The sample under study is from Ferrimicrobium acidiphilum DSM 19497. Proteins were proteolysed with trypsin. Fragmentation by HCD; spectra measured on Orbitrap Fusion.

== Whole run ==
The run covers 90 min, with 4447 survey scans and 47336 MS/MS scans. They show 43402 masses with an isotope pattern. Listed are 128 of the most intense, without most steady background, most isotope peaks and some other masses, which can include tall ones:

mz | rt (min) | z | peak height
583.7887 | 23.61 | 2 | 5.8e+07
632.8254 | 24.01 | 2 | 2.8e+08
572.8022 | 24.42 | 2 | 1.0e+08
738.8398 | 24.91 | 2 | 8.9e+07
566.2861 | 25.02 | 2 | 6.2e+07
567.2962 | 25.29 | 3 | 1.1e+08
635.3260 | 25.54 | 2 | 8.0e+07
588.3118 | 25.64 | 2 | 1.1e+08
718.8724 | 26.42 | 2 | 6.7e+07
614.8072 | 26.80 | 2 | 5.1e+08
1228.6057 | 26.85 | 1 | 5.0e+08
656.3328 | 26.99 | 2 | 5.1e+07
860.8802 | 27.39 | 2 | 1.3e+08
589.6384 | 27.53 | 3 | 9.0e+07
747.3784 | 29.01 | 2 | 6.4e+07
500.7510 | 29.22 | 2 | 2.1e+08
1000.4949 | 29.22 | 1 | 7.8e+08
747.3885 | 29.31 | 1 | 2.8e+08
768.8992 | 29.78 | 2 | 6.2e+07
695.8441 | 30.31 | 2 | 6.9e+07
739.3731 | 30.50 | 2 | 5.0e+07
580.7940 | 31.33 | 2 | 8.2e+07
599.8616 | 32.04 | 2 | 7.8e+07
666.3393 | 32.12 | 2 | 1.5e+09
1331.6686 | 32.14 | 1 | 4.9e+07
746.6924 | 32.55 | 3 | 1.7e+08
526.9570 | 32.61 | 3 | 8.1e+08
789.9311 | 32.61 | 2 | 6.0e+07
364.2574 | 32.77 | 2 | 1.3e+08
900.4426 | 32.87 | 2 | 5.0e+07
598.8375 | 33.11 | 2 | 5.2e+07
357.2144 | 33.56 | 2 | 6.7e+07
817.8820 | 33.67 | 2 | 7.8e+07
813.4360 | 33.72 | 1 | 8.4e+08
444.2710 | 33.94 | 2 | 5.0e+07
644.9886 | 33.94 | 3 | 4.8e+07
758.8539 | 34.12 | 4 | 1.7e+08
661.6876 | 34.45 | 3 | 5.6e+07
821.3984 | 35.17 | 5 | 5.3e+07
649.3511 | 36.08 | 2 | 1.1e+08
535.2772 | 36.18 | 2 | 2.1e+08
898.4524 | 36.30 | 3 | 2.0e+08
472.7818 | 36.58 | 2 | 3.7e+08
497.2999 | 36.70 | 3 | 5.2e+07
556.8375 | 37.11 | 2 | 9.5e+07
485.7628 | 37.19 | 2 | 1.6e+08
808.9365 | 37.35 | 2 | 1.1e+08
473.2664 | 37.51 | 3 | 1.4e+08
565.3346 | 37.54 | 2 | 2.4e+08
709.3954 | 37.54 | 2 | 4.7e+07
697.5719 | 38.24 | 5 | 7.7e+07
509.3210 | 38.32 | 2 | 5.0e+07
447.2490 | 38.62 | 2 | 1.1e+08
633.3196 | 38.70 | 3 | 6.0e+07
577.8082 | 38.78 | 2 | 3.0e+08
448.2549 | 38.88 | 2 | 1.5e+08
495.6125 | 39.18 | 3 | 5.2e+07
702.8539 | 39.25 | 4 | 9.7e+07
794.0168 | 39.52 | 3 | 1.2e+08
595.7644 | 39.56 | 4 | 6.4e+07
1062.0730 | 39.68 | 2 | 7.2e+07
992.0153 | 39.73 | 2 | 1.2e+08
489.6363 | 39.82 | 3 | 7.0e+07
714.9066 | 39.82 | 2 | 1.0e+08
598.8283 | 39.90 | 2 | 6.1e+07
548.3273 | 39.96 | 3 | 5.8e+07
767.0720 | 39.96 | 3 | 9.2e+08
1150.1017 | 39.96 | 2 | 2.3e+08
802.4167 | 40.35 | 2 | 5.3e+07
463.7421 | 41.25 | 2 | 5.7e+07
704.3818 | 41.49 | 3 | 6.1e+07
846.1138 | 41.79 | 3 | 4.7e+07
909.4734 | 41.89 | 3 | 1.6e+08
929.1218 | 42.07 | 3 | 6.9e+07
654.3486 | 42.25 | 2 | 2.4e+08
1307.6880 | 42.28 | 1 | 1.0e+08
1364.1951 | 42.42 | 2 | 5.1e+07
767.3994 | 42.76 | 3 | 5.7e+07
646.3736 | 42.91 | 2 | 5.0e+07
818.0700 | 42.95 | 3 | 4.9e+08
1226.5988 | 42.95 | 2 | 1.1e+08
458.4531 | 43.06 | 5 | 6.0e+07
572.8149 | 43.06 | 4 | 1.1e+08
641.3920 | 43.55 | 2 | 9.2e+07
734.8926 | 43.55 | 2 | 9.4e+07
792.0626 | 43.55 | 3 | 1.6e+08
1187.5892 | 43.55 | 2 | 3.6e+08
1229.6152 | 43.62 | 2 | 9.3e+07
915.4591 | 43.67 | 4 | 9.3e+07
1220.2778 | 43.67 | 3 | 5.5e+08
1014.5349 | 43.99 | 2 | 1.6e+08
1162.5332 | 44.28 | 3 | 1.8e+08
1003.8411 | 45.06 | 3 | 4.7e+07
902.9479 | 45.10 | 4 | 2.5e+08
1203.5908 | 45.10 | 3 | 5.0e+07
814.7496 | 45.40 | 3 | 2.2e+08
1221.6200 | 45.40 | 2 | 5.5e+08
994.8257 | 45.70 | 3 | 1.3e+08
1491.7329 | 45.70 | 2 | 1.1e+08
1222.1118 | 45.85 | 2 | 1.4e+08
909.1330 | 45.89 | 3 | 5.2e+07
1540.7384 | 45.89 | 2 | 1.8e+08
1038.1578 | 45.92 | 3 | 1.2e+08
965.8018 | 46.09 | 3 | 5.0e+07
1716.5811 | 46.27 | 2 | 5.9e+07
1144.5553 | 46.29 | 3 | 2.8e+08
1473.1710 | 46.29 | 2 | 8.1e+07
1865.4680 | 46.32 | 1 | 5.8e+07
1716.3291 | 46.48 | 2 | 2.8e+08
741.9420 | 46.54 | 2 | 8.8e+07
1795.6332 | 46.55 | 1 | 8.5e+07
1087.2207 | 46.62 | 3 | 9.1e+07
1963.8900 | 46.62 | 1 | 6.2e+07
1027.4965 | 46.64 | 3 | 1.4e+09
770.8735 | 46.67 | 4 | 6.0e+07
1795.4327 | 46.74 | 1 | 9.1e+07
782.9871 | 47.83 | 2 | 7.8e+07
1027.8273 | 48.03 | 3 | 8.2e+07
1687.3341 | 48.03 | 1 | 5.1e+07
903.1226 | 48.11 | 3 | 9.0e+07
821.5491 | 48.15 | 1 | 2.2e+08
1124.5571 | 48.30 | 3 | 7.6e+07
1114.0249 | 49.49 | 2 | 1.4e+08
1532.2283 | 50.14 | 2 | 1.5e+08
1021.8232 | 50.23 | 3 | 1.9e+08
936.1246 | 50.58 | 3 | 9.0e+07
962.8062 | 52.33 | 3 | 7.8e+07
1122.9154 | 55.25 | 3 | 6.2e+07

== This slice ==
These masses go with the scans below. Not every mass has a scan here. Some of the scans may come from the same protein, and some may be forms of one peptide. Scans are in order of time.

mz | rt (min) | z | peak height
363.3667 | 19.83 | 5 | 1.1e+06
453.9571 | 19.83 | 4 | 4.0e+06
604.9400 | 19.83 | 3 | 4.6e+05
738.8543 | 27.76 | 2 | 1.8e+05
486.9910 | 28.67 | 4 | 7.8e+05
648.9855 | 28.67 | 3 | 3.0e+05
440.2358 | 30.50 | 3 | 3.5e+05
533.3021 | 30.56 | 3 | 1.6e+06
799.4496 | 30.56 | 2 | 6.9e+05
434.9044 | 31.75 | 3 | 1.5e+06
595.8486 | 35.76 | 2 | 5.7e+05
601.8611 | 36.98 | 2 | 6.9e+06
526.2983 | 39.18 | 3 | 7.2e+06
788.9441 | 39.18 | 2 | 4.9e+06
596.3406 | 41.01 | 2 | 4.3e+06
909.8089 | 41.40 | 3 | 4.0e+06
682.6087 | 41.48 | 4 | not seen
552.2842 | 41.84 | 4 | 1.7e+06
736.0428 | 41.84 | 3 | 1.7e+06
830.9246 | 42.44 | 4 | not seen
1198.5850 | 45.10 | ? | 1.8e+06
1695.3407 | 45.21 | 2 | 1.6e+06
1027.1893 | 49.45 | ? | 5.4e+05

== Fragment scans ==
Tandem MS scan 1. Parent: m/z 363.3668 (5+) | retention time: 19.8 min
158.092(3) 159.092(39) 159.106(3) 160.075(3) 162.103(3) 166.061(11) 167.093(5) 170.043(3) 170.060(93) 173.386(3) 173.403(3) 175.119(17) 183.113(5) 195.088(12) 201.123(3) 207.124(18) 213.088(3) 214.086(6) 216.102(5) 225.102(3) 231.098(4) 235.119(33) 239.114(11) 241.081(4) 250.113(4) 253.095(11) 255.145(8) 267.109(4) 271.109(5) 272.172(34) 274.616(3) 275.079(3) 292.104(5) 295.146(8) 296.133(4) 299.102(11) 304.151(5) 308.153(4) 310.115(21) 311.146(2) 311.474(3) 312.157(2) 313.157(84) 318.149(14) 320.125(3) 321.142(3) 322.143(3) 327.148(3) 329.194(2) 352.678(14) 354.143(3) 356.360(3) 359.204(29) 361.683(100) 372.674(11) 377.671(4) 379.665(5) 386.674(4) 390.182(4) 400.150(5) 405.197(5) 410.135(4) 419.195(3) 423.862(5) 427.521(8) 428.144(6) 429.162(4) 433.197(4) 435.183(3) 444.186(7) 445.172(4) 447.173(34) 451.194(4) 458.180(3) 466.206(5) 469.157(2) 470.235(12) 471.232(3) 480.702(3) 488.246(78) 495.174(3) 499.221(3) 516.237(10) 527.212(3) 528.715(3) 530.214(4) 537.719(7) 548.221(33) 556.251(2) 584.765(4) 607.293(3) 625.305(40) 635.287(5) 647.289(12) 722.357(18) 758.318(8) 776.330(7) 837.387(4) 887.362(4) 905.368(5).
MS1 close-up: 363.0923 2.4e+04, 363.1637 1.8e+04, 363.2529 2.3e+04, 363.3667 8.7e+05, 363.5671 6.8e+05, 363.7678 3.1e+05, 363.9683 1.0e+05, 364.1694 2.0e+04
Fragment matches: 175.119 is y1 +R, 272.172 is y2 +P, 359.204 is y3 +S, 488.246 is y4 +E, 625.305 is y5 +H, 313.157 is y5++, 722.357 is y6 +P, 361.683 is y6++, 837.387 is y7 +D, 419.195 is y7++, 516.237 is y9++ +GH, 584.765 is y10++ +H, 390.182 is y10+++, 635.287 is y11++ +T, 423.862 is y11+++, 445.172 is b3 +WQ(deam)E, 158.092 is y1-NH3, 255.145 is y2-NH3, 470.235 is y4-H2O, 607.293 is y5-H2O, 304.151 is y5-H2O++, 352.678 is y6-H2O++, 299.102 is b2-NH3, 428.144 is b3-NH3, 527.212 is b4-NH3, 537.719 is b9-NH3++, 167.093 is int HG-CO, 183.113 is int VT-H2O, 195.088 is int HG, 201.123 is int VT, 207.124 is int PH-CO, 213.088 is int DP, 235.119 is int PH, 239.114 is int TH, 253.095 is int HD, 267.109 is int HE, 296.133 is int THG, 310.115 is int GHD, 354.143 is int HES, 433.197 is int THGH, 447.173 is int HGHD, 451.194 is int PHES, 159.092 is W immonium
Best candidate: WQ(deam)EVTHGHDPHESPR
Probability correct: 99%

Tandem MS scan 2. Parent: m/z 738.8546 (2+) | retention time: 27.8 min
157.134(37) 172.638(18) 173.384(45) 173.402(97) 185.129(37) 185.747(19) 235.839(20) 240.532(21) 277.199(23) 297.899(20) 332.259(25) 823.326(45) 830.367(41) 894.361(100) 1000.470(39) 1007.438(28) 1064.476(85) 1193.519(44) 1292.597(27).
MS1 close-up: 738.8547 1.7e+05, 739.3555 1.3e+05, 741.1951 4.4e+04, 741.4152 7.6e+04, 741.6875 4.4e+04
Fragment matches: 823.326 is y6, 894.361 is y7 +A, 1007.438 is y8 +I, 1064.476 is y9 +G, 1193.519 is y10 +E, 1292.597 is y11 +V, 185.129 is b2 +AI, 830.367 is y7-CH4SO, 1000.470 is y9-CH4SO, 157.134 is a2
Best candidate: AIVEGIAQEM(ox)ERD
Probability correct: 99%

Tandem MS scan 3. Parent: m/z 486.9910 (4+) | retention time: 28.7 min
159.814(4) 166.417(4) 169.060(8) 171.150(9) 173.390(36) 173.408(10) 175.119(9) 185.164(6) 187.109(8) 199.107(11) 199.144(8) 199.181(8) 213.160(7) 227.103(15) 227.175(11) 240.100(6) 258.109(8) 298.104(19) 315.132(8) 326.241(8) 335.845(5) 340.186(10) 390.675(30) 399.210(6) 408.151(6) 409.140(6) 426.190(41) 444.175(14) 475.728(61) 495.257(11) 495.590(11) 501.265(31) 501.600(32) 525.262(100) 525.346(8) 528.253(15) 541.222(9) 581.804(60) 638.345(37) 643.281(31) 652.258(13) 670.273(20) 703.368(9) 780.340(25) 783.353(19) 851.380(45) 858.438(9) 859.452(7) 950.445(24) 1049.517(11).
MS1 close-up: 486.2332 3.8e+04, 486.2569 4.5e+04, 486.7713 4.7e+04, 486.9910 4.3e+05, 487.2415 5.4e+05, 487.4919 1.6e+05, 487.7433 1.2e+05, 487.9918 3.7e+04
Fragment matches: 175.119 is y1 +R, 399.210 is y3 +SH, 528.253 is y4 +Q(deam), 643.281 is y5 +D, 780.340 is y6 +H, 390.675 is y6++, 851.380 is y7 +A, 426.190 is y7++, 950.445 is y8 +V, 475.728 is y8++, 1049.517 is y9 +V, 525.262 is y9++, 581.804 is y10++ +I, 638.345 is y11++ +L, 501.265 is y13+++ +PE, 444.175 is b4, 541.222 is b5 +P, 670.273 is b6 +E, 783.353 is b7 +L, 169.060 is b2-H2O, 298.104 is b3-H2O, 652.258 is b6-H2O, 171.150 is int VV-CO, 185.164 is int IV-CO, 199.107 is int PE-CO, 199.144 is int VV, 199.181 is int LI-CO, 213.160 is int IV, 227.103 is int PE, 227.175 is int LI, 240.100 is int EQ-H2O, 258.109 is int EQ, 315.132 is int GEQ, 340.186 is int PEL, 501.600 is y13+++ M+1
Best candidate: EGEQPELIVVAHDQ(deam)SHR
Probability correct: 99%

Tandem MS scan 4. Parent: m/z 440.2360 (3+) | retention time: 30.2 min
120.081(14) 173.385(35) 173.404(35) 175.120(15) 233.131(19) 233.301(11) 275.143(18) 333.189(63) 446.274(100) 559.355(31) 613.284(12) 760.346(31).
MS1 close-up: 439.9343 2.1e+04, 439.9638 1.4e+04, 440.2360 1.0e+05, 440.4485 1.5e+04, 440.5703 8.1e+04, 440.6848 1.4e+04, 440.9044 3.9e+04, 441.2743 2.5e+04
Fragment matches: 175.120 is y1 +R, 333.189 is y3 +SA, 446.274 is y4 +I, 559.355 is y5 +I, 613.284 is b6, 760.346 is b7 +F, 233.131 is a2, 120.081 is F immonium
Best candidate: M(ox)IGHTGFIISAR
Probability correct: 90%

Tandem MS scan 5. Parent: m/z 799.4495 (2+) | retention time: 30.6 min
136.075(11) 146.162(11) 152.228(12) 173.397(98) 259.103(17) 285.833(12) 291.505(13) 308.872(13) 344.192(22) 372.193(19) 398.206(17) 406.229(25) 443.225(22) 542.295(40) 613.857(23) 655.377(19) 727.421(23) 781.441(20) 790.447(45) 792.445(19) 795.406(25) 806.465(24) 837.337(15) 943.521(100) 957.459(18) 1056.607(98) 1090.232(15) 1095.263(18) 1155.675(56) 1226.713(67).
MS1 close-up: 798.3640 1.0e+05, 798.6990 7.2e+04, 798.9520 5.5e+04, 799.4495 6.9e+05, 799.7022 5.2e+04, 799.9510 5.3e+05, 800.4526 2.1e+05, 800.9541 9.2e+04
Fragment matches: 406.229 is y4, 806.465 is y8, 943.521 is y9 +H, 1056.607 is y10 +I, 1155.675 is y11 +V, 1226.713 is y12 +A, 613.857 is y12++, 727.421 is y14++ +NI, 259.103 is b3 +GSN, 372.193 is b4 +I, 443.225 is b5 +A, 542.295 is b6 +V, 655.377 is b7 +I, 792.445 is b8 +H, 344.192 is a4, 790.447 is precursor-H2O++
Best candidate: GSNIAVIHSITVTTGK
Probability correct: 99%

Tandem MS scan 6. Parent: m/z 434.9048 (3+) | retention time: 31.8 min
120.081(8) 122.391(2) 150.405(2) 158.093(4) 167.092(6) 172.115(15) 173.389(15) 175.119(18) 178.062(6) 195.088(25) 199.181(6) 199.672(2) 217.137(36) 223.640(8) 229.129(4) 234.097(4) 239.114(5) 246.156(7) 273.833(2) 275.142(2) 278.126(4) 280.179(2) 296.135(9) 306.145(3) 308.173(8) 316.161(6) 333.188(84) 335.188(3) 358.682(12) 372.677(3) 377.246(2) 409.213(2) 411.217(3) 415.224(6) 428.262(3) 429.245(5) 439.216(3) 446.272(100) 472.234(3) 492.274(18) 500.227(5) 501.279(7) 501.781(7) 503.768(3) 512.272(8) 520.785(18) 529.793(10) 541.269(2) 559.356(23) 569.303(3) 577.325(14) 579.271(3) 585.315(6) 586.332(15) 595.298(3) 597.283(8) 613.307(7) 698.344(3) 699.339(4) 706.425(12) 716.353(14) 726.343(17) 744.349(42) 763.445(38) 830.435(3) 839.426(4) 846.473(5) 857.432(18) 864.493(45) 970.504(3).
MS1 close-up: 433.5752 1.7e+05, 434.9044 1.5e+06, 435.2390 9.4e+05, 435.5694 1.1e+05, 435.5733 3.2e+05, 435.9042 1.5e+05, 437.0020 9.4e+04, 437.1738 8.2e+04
Against scan 4, the neutral mass is about 15.99 Da lighter. Recurring here: scan 4's y1, y3, y4 and y5. Moved by the same mass: that scan's b6 to 597.283, b7 to 744.349.
Fragment matches: 175.119 is y1 +R, 246.156 is y2 +A, 333.188 is y3 +S, 446.272 is y4 +I, 223.640 is y4++, 559.356 is y5 +I, 280.179 is y5++, 706.425 is y6 +F, 763.445 is y7 +G, 864.493 is y8 +T, 501.279 is y9++ +H, 529.793 is y10++ +G, 586.332 is y11++ +I, 439.216 is b4, 597.283 is b6 +TG, 744.349 is b7 +F, 372.677 is b7++, 857.432 is b8 +I, 158.093 is y1-NH3, 229.129 is y2-NH3, 316.161 is y3-NH3, 428.262 is y4-H2O, 429.245 is y4-NH3, 846.473 is y8-H2O, 492.274 is y9-H2O++, 520.785 is y10-H2O++, 577.325 is y11-H2O++, 579.271 is b6-H2O, 726.343 is b7-H2O, 839.426 is b8-H2O, 217.137 is a2, 411.217 is a4, 716.353 is a7, 167.092 is int GH-CO, 195.088 is int GH, 239.114 is int HT, 278.126 is int GHT-H2O, 296.135 is int GHT, 306.145 is int TGF, 308.173 is int IGH, 120.081 is F immonium, 501.781 is y9++ M+1
Best candidate: MIGHTGFIISAR
Probability correct: 99%

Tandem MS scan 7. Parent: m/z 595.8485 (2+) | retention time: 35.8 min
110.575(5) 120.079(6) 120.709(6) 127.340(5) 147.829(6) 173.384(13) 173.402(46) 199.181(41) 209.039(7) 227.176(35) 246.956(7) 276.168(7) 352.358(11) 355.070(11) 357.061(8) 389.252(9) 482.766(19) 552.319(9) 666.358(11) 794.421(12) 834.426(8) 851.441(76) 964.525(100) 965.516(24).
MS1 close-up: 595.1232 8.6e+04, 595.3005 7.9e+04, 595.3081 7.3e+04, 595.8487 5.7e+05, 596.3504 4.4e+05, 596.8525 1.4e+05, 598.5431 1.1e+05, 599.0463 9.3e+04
Fragment matches: 276.168 is y2 +TR, 389.252 is y3 +L, 552.319 is y4 +Y, 666.358 is y5 +N, 794.421 is y6 +Q, 851.441 is y7 +G, 964.525 is y8 +L, 482.766 is y8++, 227.176 is b2 +LL, 199.181 is a2
Best candidate: LLLGQNYLTR
Probability correct: 99%

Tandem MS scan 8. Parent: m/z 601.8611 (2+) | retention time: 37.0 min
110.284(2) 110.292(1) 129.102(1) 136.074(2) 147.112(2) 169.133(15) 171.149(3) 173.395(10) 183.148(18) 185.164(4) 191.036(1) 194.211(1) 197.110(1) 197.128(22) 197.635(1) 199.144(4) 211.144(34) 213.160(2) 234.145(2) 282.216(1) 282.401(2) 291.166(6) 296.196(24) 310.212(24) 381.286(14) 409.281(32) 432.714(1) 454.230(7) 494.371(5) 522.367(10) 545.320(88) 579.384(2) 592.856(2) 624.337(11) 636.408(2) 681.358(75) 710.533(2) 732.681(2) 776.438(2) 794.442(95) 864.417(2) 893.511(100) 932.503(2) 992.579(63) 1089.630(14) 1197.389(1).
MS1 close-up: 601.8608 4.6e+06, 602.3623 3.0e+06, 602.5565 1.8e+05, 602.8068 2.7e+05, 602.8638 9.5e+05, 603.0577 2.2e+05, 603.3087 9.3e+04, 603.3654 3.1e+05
Fragment matches: 147.112 is y1 +K, 234.145 is y2 +S, 291.166 is y3 +G, 454.230 is y4 +Y, 624.337 is y6 +GL, 681.358 is y7 +G, 794.442 is y8 +I, 893.511 is y9 +V, 992.579 is y10 +V, 1089.630 is y11 +P, 545.320 is y11++, 211.144 is b2 +LP, 310.212 is b3 +V, 409.281 is b4 +V, 522.367 is b5 +I, 579.384 is b6 +G, 636.408 is b7 +G, 129.102 is y1-H2O, 776.438 is y8-H2O, 183.148 is a2, 282.216 is a3, 381.286 is a4, 494.371 is a5, 592.856 is precursor-H2O++, 169.133 is int PV-CO, 171.149 is int VV-CO, 185.164 is int VI-CO, 197.128 is int PV, 199.144 is int VV, 213.160 is int VI, 296.196 is int PVV, 136.074 is Y immonium
Best candidate: LPVVIGGLYGSK
Probability correct: 99%

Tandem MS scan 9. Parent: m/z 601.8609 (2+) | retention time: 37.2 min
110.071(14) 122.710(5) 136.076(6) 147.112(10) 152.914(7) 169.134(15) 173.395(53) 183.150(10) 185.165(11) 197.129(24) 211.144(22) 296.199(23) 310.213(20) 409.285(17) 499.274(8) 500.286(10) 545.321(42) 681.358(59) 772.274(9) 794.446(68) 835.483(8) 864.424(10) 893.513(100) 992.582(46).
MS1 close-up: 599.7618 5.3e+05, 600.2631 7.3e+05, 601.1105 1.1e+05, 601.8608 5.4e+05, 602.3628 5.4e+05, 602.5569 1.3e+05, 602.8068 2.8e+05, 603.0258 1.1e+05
Same precursor as scan 8 and at about the same time. Shared peaks include that scan's b3, b4, y1, y7, y8, y9, y10 and y11++.
Fragment matches: 147.112 is y1 +K, 681.358 is y7, 794.446 is y8 +I, 893.513 is y9 +V, 992.582 is y10 +V, 545.321 is y11++ +P, 211.144 is b2 +LP, 310.213 is b3 +V, 409.285 is b4 +V, 183.150 is a2, 169.134 is int PV-CO, 197.129 is int PV, 296.199 is int PVV, 136.076 is Y immonium
Best candidate: LPVVIGGLYGSK
Probability correct: 99%

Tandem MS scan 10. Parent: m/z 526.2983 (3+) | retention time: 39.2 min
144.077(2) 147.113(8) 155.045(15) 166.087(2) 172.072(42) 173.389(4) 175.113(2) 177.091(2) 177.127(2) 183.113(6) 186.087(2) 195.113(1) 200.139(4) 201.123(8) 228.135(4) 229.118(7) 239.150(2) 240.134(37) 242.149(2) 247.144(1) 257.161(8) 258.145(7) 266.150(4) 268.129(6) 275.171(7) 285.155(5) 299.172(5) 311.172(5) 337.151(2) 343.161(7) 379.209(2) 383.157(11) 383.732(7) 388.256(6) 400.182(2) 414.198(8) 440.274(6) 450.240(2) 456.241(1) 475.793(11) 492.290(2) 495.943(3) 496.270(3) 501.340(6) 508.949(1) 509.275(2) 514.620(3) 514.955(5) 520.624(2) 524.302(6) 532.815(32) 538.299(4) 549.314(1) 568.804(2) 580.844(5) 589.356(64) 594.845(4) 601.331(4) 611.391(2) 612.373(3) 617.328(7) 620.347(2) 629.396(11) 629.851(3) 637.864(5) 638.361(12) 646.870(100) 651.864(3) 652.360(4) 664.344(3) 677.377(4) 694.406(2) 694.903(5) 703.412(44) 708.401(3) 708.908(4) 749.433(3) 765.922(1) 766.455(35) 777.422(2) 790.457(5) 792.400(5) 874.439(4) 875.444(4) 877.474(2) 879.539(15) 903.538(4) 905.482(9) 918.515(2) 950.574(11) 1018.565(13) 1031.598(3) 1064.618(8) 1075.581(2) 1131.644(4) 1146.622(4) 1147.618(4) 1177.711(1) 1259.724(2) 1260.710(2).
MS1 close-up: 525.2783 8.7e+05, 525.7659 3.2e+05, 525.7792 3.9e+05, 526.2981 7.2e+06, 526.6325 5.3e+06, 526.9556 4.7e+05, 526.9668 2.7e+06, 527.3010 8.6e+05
Fragment matches: 147.113 is y1 +K, 275.171 is y2 +Q, 388.256 is y3 +L, 501.340 is y4 +L, 629.396 is y5 +Q, 766.455 is y6 +H, 383.732 is y6++, 879.539 is y7 +L, 440.274 is y7++, 950.574 is y8 +A, 475.793 is y8++, 1064.618 is y9 +N, 532.815 is y9++, 1177.711 is y10 +L, 589.356 is y10++, 646.870 is y11++ +D, 703.412 is y12++ +I, 172.072 is b2 +GN, 285.155 is b3 +I, 400.182 is b4 +D, 651.864 is b12++, 258.145 is y2-NH3, 612.373 is y5-NH3, 749.433 is y6-NH3, 524.302 is y9-NH3++, 580.844 is y10-NH3++, 637.864 is y11-H2O++, 638.361 is y11-NH3++, 694.406 is y12-H2O++, 694.903 is y12-NH3++, 155.045 is b2-NH3, 268.129 is b3-NH3, 383.157 is b4-NH3, 144.077 is a2, 257.161 is a3, 520.624 is precursor-NH3+++, 186.087 is int NA, 200.139 is int NI-CO, 201.123 is int ID-CO, 228.135 is int NI, 229.118 is int ID, 242.149 is int QL, 299.172 is int LNA, 343.161 is int NID, 379.209 is int LHQ, 414.198 is int DLNA, 492.290 is int LHQL, 652.360 is b12++ M+1
Best candidate: GNIDLNALHQLLQK
Probability correct: 99%

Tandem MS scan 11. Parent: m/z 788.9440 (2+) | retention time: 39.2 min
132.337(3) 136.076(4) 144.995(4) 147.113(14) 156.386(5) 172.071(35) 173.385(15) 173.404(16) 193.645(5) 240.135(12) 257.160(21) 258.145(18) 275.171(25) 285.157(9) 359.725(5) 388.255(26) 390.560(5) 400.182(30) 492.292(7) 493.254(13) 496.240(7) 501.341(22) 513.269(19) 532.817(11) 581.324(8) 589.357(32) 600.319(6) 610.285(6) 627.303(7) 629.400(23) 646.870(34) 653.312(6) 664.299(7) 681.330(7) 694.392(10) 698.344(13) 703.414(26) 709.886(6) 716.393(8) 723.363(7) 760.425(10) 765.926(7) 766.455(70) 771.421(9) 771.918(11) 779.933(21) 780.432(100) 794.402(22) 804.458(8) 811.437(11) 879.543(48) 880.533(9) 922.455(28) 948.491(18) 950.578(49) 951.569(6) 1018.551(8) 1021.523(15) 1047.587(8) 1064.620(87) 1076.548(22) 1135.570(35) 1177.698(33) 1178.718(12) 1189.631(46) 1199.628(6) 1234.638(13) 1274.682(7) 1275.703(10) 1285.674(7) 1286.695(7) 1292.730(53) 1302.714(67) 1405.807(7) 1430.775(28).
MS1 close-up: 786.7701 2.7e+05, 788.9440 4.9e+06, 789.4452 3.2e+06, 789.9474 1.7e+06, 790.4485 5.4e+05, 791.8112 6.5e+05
The same neutral mass as scan 10, in a different charge state and at about the same time. The peaks in common include scan 10's y7, y8, y9, y9++, y10, y10++, y11++ and y12++.
Fragment matches: 147.113 is y1 +K, 275.171 is y2 +Q, 388.255 is y3 +L, 501.341 is y4 +L, 629.400 is y5 +Q, 766.455 is y6 +H, 879.543 is y7 +L, 950.578 is y8 +A, 1064.620 is y9 +N, 532.817 is y9++, 1177.698 is y10 +L, 589.357 is y10++, 1292.730 is y11 +D, 646.870 is y11++, 1405.807 is y12 +I, 703.414 is y12++, 760.425 is y13++ +N, 172.071 is b2 +GN, 285.157 is b3 +I, 400.182 is b4 +D, 513.269 is b5 +L, 627.303 is b6 +N, 698.344 is b7 +A, 811.437 is b8 +L, 948.491 is b9 +H, 1076.548 is b10 +Q, 1189.631 is b11 +L, 1302.714 is b12 +L, 1430.775 is b13 +Q, 258.145 is y2-NH3, 1047.587 is y9-NH3, 1275.703 is y11-NH3, 496.240 is b5-NH3, 610.285 is b6-NH3, 681.330 is b7-NH3, 794.402 is b8-NH3, 1285.674 is b12-NH3, 257.160 is a3, 779.933 is precursor-H2O++, 780.432 is precursor-NH3++, 492.292 is int LHQL
Best candidate: GNIDLNALHQLLQK
Probability correct: 99%

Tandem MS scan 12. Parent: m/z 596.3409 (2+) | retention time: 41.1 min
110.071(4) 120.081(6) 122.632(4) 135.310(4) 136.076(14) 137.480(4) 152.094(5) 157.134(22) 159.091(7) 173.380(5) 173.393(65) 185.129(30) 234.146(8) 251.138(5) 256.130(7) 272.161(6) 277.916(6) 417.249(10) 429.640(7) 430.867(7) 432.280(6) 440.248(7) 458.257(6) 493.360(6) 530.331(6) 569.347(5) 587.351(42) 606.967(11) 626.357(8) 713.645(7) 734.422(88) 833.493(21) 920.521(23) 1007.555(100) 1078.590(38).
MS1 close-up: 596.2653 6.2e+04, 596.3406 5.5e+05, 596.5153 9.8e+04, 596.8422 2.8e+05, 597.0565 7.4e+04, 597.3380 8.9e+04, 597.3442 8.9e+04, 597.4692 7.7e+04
Fragment matches: 417.249 is y3 +LER, 530.331 is y4 +L, 587.351 is y5 +G, 734.422 is y6 +F, 833.493 is y7 +V, 920.521 is y8 +S, 1007.555 is y9 +S, 1078.590 is y10 +A, 185.129 is b2 +IA, 272.161 is b3 +S, 458.257 is b5 +SV, 440.248 is b5-H2O, 157.134 is a2, 120.081 is F immonium
Best candidate: IASSVFGLLER
Probability correct: 99%

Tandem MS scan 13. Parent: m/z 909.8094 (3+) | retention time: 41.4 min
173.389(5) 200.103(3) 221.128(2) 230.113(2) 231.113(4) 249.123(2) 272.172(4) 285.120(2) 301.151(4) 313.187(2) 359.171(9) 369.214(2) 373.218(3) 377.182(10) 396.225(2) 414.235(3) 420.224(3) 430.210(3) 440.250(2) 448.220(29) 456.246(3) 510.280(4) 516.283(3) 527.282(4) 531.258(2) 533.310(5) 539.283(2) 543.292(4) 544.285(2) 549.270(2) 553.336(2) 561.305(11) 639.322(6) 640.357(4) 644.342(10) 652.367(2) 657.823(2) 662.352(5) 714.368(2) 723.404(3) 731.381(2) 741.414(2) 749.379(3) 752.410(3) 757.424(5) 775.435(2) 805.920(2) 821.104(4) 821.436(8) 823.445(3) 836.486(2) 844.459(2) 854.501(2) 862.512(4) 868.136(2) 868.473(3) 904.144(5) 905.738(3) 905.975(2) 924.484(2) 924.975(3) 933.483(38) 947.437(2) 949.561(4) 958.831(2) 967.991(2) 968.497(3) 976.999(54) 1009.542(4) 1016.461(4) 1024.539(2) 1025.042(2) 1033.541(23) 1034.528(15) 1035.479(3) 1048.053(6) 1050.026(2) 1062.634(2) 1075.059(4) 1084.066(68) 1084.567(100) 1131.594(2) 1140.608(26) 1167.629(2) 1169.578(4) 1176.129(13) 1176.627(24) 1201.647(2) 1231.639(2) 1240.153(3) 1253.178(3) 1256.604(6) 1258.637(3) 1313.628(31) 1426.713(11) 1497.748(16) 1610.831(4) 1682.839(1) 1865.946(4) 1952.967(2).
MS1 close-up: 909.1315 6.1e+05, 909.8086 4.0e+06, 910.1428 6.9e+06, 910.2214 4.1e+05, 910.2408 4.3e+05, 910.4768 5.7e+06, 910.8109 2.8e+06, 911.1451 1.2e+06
Fragment matches: 272.172 is y2 +PR, 373.218 is y3 +T, 510.280 is y4 +H, 639.322 is y5 +E, 752.410 is y6 +I, 823.445 is y7 +A, 1009.542 is y9 +VS, 1169.578 is y10 +C(cam), 1256.604 is y11 +S, 1313.628 is y12 +G, 1426.713 is y13 +I, 1497.748 is y14 +A, 749.379 is y14++, 1610.831 is y15 +I, 805.920 is y15++, 1865.946 is y18 +PSA, 933.483 is y18++, 976.999 is y19++ +S, 1033.541 is y20++ +I, 1084.066 is y21++ +T, 1140.608 is y22++ +I, 1176.129 is y23++ +A, 1240.153 is y24++ +Q, 249.123 is b2 +FT, 377.182 is b3 +Q, 448.220 is b4 +A, 561.305 is b5 +I, 662.352 is b6 +T, 775.435 is b7 +I, 924.484 is y18-H2O++, 924.975 is y18-NH3++, 967.991 is y19-H2O++, 1024.539 is y20-H2O++, 1075.059 is y21-H2O++, 1131.594 is y22-H2O++, 1231.639 is y24-NH3++, 231.113 is b2-H2O, 359.171 is b3-H2O, 430.210 is b4-H2O, 543.292 is b5-H2O, 644.342 is b6-H2O, 757.424 is b7-H2O, 844.459 is b8-H2O, 221.128 is a2, 420.224 is a4, 533.310 is a5, 904.144 is precursor-NH3+++, 200.103 is int QA, 230.113 is int TQ, 301.151 is int TQA, 313.187 is int QAI, 369.214 is int PSAI, 414.235 is int TQAI, 440.250 is int PSAIA, 553.336 is int PSAIAI, 968.497 is y19-H2O++ M+1, 1025.042 is y20-H2O++ M+1, 1084.567 is y21++ M+1, 1176.627 is y23++ M+1
Best candidate: FTQAITISPSAIAIGSC(cam)VSAIEHTPR
Probability correct: 99%

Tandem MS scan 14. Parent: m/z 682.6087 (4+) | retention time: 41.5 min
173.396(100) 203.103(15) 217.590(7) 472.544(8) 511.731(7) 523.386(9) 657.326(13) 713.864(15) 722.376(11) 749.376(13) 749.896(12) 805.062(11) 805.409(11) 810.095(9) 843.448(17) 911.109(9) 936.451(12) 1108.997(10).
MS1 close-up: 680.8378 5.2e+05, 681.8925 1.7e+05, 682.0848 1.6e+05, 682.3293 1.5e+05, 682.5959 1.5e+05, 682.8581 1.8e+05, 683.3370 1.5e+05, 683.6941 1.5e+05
Fragment matches: 657.326 is y12++, 713.864 is y13++ +I, 749.376 is y14++ +A
Best candidate: FTQAITISPSAIAIGSC(cam)VSAIEHTPR
Probability correct: 60%

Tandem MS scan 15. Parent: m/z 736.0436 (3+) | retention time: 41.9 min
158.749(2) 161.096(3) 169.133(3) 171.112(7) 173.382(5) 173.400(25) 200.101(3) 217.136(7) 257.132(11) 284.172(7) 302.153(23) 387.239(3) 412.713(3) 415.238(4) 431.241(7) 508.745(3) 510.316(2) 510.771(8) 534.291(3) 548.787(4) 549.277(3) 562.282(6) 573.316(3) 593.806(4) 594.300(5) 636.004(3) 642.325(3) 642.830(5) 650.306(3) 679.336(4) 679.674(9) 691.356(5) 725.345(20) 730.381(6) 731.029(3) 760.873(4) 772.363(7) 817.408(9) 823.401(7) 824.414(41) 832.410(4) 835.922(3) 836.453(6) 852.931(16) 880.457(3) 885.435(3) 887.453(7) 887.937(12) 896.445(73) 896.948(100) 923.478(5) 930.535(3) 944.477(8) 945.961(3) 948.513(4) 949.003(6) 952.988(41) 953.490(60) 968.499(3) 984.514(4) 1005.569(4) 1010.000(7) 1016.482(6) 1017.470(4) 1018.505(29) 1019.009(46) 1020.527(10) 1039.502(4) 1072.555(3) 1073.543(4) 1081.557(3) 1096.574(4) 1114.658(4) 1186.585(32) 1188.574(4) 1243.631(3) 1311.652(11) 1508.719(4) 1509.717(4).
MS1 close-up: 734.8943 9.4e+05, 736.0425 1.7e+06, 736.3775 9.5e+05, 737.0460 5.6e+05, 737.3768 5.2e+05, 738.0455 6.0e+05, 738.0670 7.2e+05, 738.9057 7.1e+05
Fragment matches: 284.172 is y2 +HK, 431.241 is y3 +F, 562.282 is y4 +M, 725.345 is y5 +Y, 824.414 is y6 +V, 412.713 is y6++, 923.478 is y7 +V, 1020.527 is y8 +P, 510.771 is y8++, 760.873 is y12++, 817.408 is y13++ +I, 852.931 is y14++ +A, 896.445 is y15++ +S, 952.988 is y16++ +I, 1018.505 is y17++ +M, 171.112 is b2 +GL, 302.153 is b3 +M, 415.238 is b4 +I, 1072.555 is b10, 1186.585 is b11 +N, 593.806 is b11++, 642.325 is b12++ +P, 887.937 is y15-NH3++, 944.477 is y16-NH3++, 1010.000 is y17-NH3++, 642.830 is b12++ M+1, 896.948 is y15++ M+1, 953.490 is y16++ M+1, 1019.009 is y17++ M+1
Best candidate: GLMISAIRDDNPVVYMFHK
Probability correct: 99%

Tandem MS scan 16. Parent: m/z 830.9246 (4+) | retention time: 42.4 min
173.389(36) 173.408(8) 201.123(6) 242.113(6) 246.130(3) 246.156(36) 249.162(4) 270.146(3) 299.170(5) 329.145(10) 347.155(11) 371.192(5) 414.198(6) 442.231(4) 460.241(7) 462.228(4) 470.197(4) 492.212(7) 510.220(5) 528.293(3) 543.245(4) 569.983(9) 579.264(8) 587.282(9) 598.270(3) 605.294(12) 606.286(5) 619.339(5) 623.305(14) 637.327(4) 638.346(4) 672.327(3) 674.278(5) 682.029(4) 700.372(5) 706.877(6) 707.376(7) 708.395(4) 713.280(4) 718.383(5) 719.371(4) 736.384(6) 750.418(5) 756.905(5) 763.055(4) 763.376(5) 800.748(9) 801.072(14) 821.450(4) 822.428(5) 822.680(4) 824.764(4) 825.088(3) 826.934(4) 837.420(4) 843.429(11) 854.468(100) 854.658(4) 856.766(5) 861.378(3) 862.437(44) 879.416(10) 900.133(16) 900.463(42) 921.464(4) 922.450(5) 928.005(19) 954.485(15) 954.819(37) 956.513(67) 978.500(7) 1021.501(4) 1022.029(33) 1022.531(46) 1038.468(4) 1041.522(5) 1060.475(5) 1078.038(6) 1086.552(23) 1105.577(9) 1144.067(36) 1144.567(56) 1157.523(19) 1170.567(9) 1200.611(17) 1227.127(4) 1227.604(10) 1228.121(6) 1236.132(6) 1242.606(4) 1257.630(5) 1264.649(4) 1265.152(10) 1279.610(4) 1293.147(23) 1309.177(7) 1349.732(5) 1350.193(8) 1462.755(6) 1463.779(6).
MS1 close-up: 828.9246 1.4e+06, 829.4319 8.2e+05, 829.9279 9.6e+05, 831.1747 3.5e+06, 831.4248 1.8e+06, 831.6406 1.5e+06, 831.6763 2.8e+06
Fragment matches: 246.156 is y2 +AR, 637.327 is y5 +YLD, 750.418 is y6 +I, 821.450 is y7 +A, 706.877 is y13++, 854.468 is y16++ +PVV, 569.983 is y16+++, 928.005 is y17++ +F, 956.513 is y18++ +G, 1022.029 is y19++ +M, 1086.552 is y20++ +E, 1144.067 is y21++ +D, 763.055 is y21+++, 1200.611 is y22++ +L, 800.748 is y22+++, 1236.132 is y23++ +A, 1264.649 is y24++ +G, 843.429 is y24+++, 1293.147 is y25++ +G, 862.437 is y25+++, 900.133 is y26+++ +L, 954.485 is y27+++ +Y, 201.123 is b2 +IS, 460.241 is b5 +STA, 623.305 is b6 +Y, 736.384 is b7 +L, 921.464 is b10 +GGA, 1078.038 is y20-NH3++, 1227.127 is y23-H2O++, 1227.604 is y23-NH3++, 270.146 is b3-H2O, 371.192 is b4-H2O, 442.231 is b5-H2O, 605.294 is b6-H2O, 718.383 is b7-H2O, 1144.567 is b23-H2O++, 708.395 is a7, 242.113 is int PSG, 299.170 is int LGGA, 347.155 is int SSTA, 707.376 is y13++ M+1, 900.463 is y26+++ M+1, 954.819 is y27+++ M+1, 1022.531 is y19++ M+1, 1265.152 is y24++ M+1
Best candidate: ISSTAYLGGALDEMGFPVVRPSGGHAIYLDAR
Probability correct: 99%

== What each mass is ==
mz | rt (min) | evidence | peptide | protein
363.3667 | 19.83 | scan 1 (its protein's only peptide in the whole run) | WQ(deam)EVTHGHDPHESPR | nuoL (rests on one peptide)
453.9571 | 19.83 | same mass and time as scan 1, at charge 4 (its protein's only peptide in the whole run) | WQ(deam)EVTHGHDPHESPR | nuoL (rests on one peptide)
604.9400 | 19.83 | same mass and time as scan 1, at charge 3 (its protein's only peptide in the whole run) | WQ(deam)EVTHGHDPHESPR | nuoL (rests on one peptide)
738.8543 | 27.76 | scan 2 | AIVEGIAQEM(ox)ERD | acoB
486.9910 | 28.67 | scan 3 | EGEQPELIVVAHDQ(deam)SHR | Phage-like baseplate assembly protein (A0A0D8FQF9)
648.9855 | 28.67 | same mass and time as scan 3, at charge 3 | EGEQPELIVVAHDQ(deam)SHR | Phage-like baseplate assembly protein (A0A0D8FQF9)
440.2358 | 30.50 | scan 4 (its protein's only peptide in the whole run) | M(ox)IGHTGFIISAR | trmI (rests on one peptide)
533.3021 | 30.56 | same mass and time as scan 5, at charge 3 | GSNIAVIHSITVTTGK | DUF5666 domain-containing protein (A0A0D8FQR7)
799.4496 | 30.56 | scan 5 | GSNIAVIHSITVTTGK | DUF5666 domain-containing protein (A0A0D8FQR7)
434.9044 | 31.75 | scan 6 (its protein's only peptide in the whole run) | MIGHTGFIISAR | trmI (rests on one peptide)
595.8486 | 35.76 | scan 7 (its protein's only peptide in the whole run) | LLLGQNYLTR | hyaD1 (rests on one peptide)
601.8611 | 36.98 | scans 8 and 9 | LPVVIGGLYGSK | Phage-like baseplate assembly protein (A0A0D8FQF9)
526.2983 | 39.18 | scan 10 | GNIDLNALHQLLQK | tpl
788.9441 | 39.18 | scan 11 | GNIDLNALHQLLQK | tpl
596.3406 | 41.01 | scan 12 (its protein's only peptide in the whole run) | IASSVFGLLER | glmU1 (rests on one peptide)
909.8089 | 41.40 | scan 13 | FTQAITISPSAIAIGSC(cam)VSAIEHTPR | DUF5666 domain-containing protein (A0A0D8FQR7)
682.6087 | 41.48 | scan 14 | FTQAITISPSAIAIGSC(cam)VSAIEHTPR (uncertain) | DUF5666 domain-containing protein (A0A0D8FQR7), if the peptide is right
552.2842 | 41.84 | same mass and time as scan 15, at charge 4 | GLMISAIRDDNPVVYMFHK | acoB
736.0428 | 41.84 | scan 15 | GLMISAIRDDNPVVYMFHK | acoB
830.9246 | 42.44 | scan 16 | ISSTAYLGGALDEMGFPVVRPSGGHAIYLDAR | tpl
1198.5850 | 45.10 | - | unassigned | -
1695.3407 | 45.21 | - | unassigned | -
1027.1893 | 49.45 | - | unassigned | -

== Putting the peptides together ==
- Scans 2 and 15: 2 peptides of Acetoin:2,6-dichlorophenolindophenol oxidoreductase subunit beta (acoB, A0A0D8FYN8). These scans cover residues 21-33 and 168-186 of its 345 residues.
- Scans 3, 8 and 9: 2 peptides of Phage-like baseplate assembly protein (FEAC_27600, A0A0D8FQF9). These scans cover residues 87-103 and 428-439 of its 586 residues.
- Scans 5 and 13: 2 peptides of DUF5666 domain-containing protein (FEAC_27730, A0A0D8FQR7). These scans cover residues 83-124 of its 251 residues. Scan 14 may belong here too.
- Scans 10, 11 and 16: 2 peptides of Tyrosine phenol-lyase (tpl, A0A0D8FQH8). These scans cover residues 158-171 and 320-351 of its 459 residues.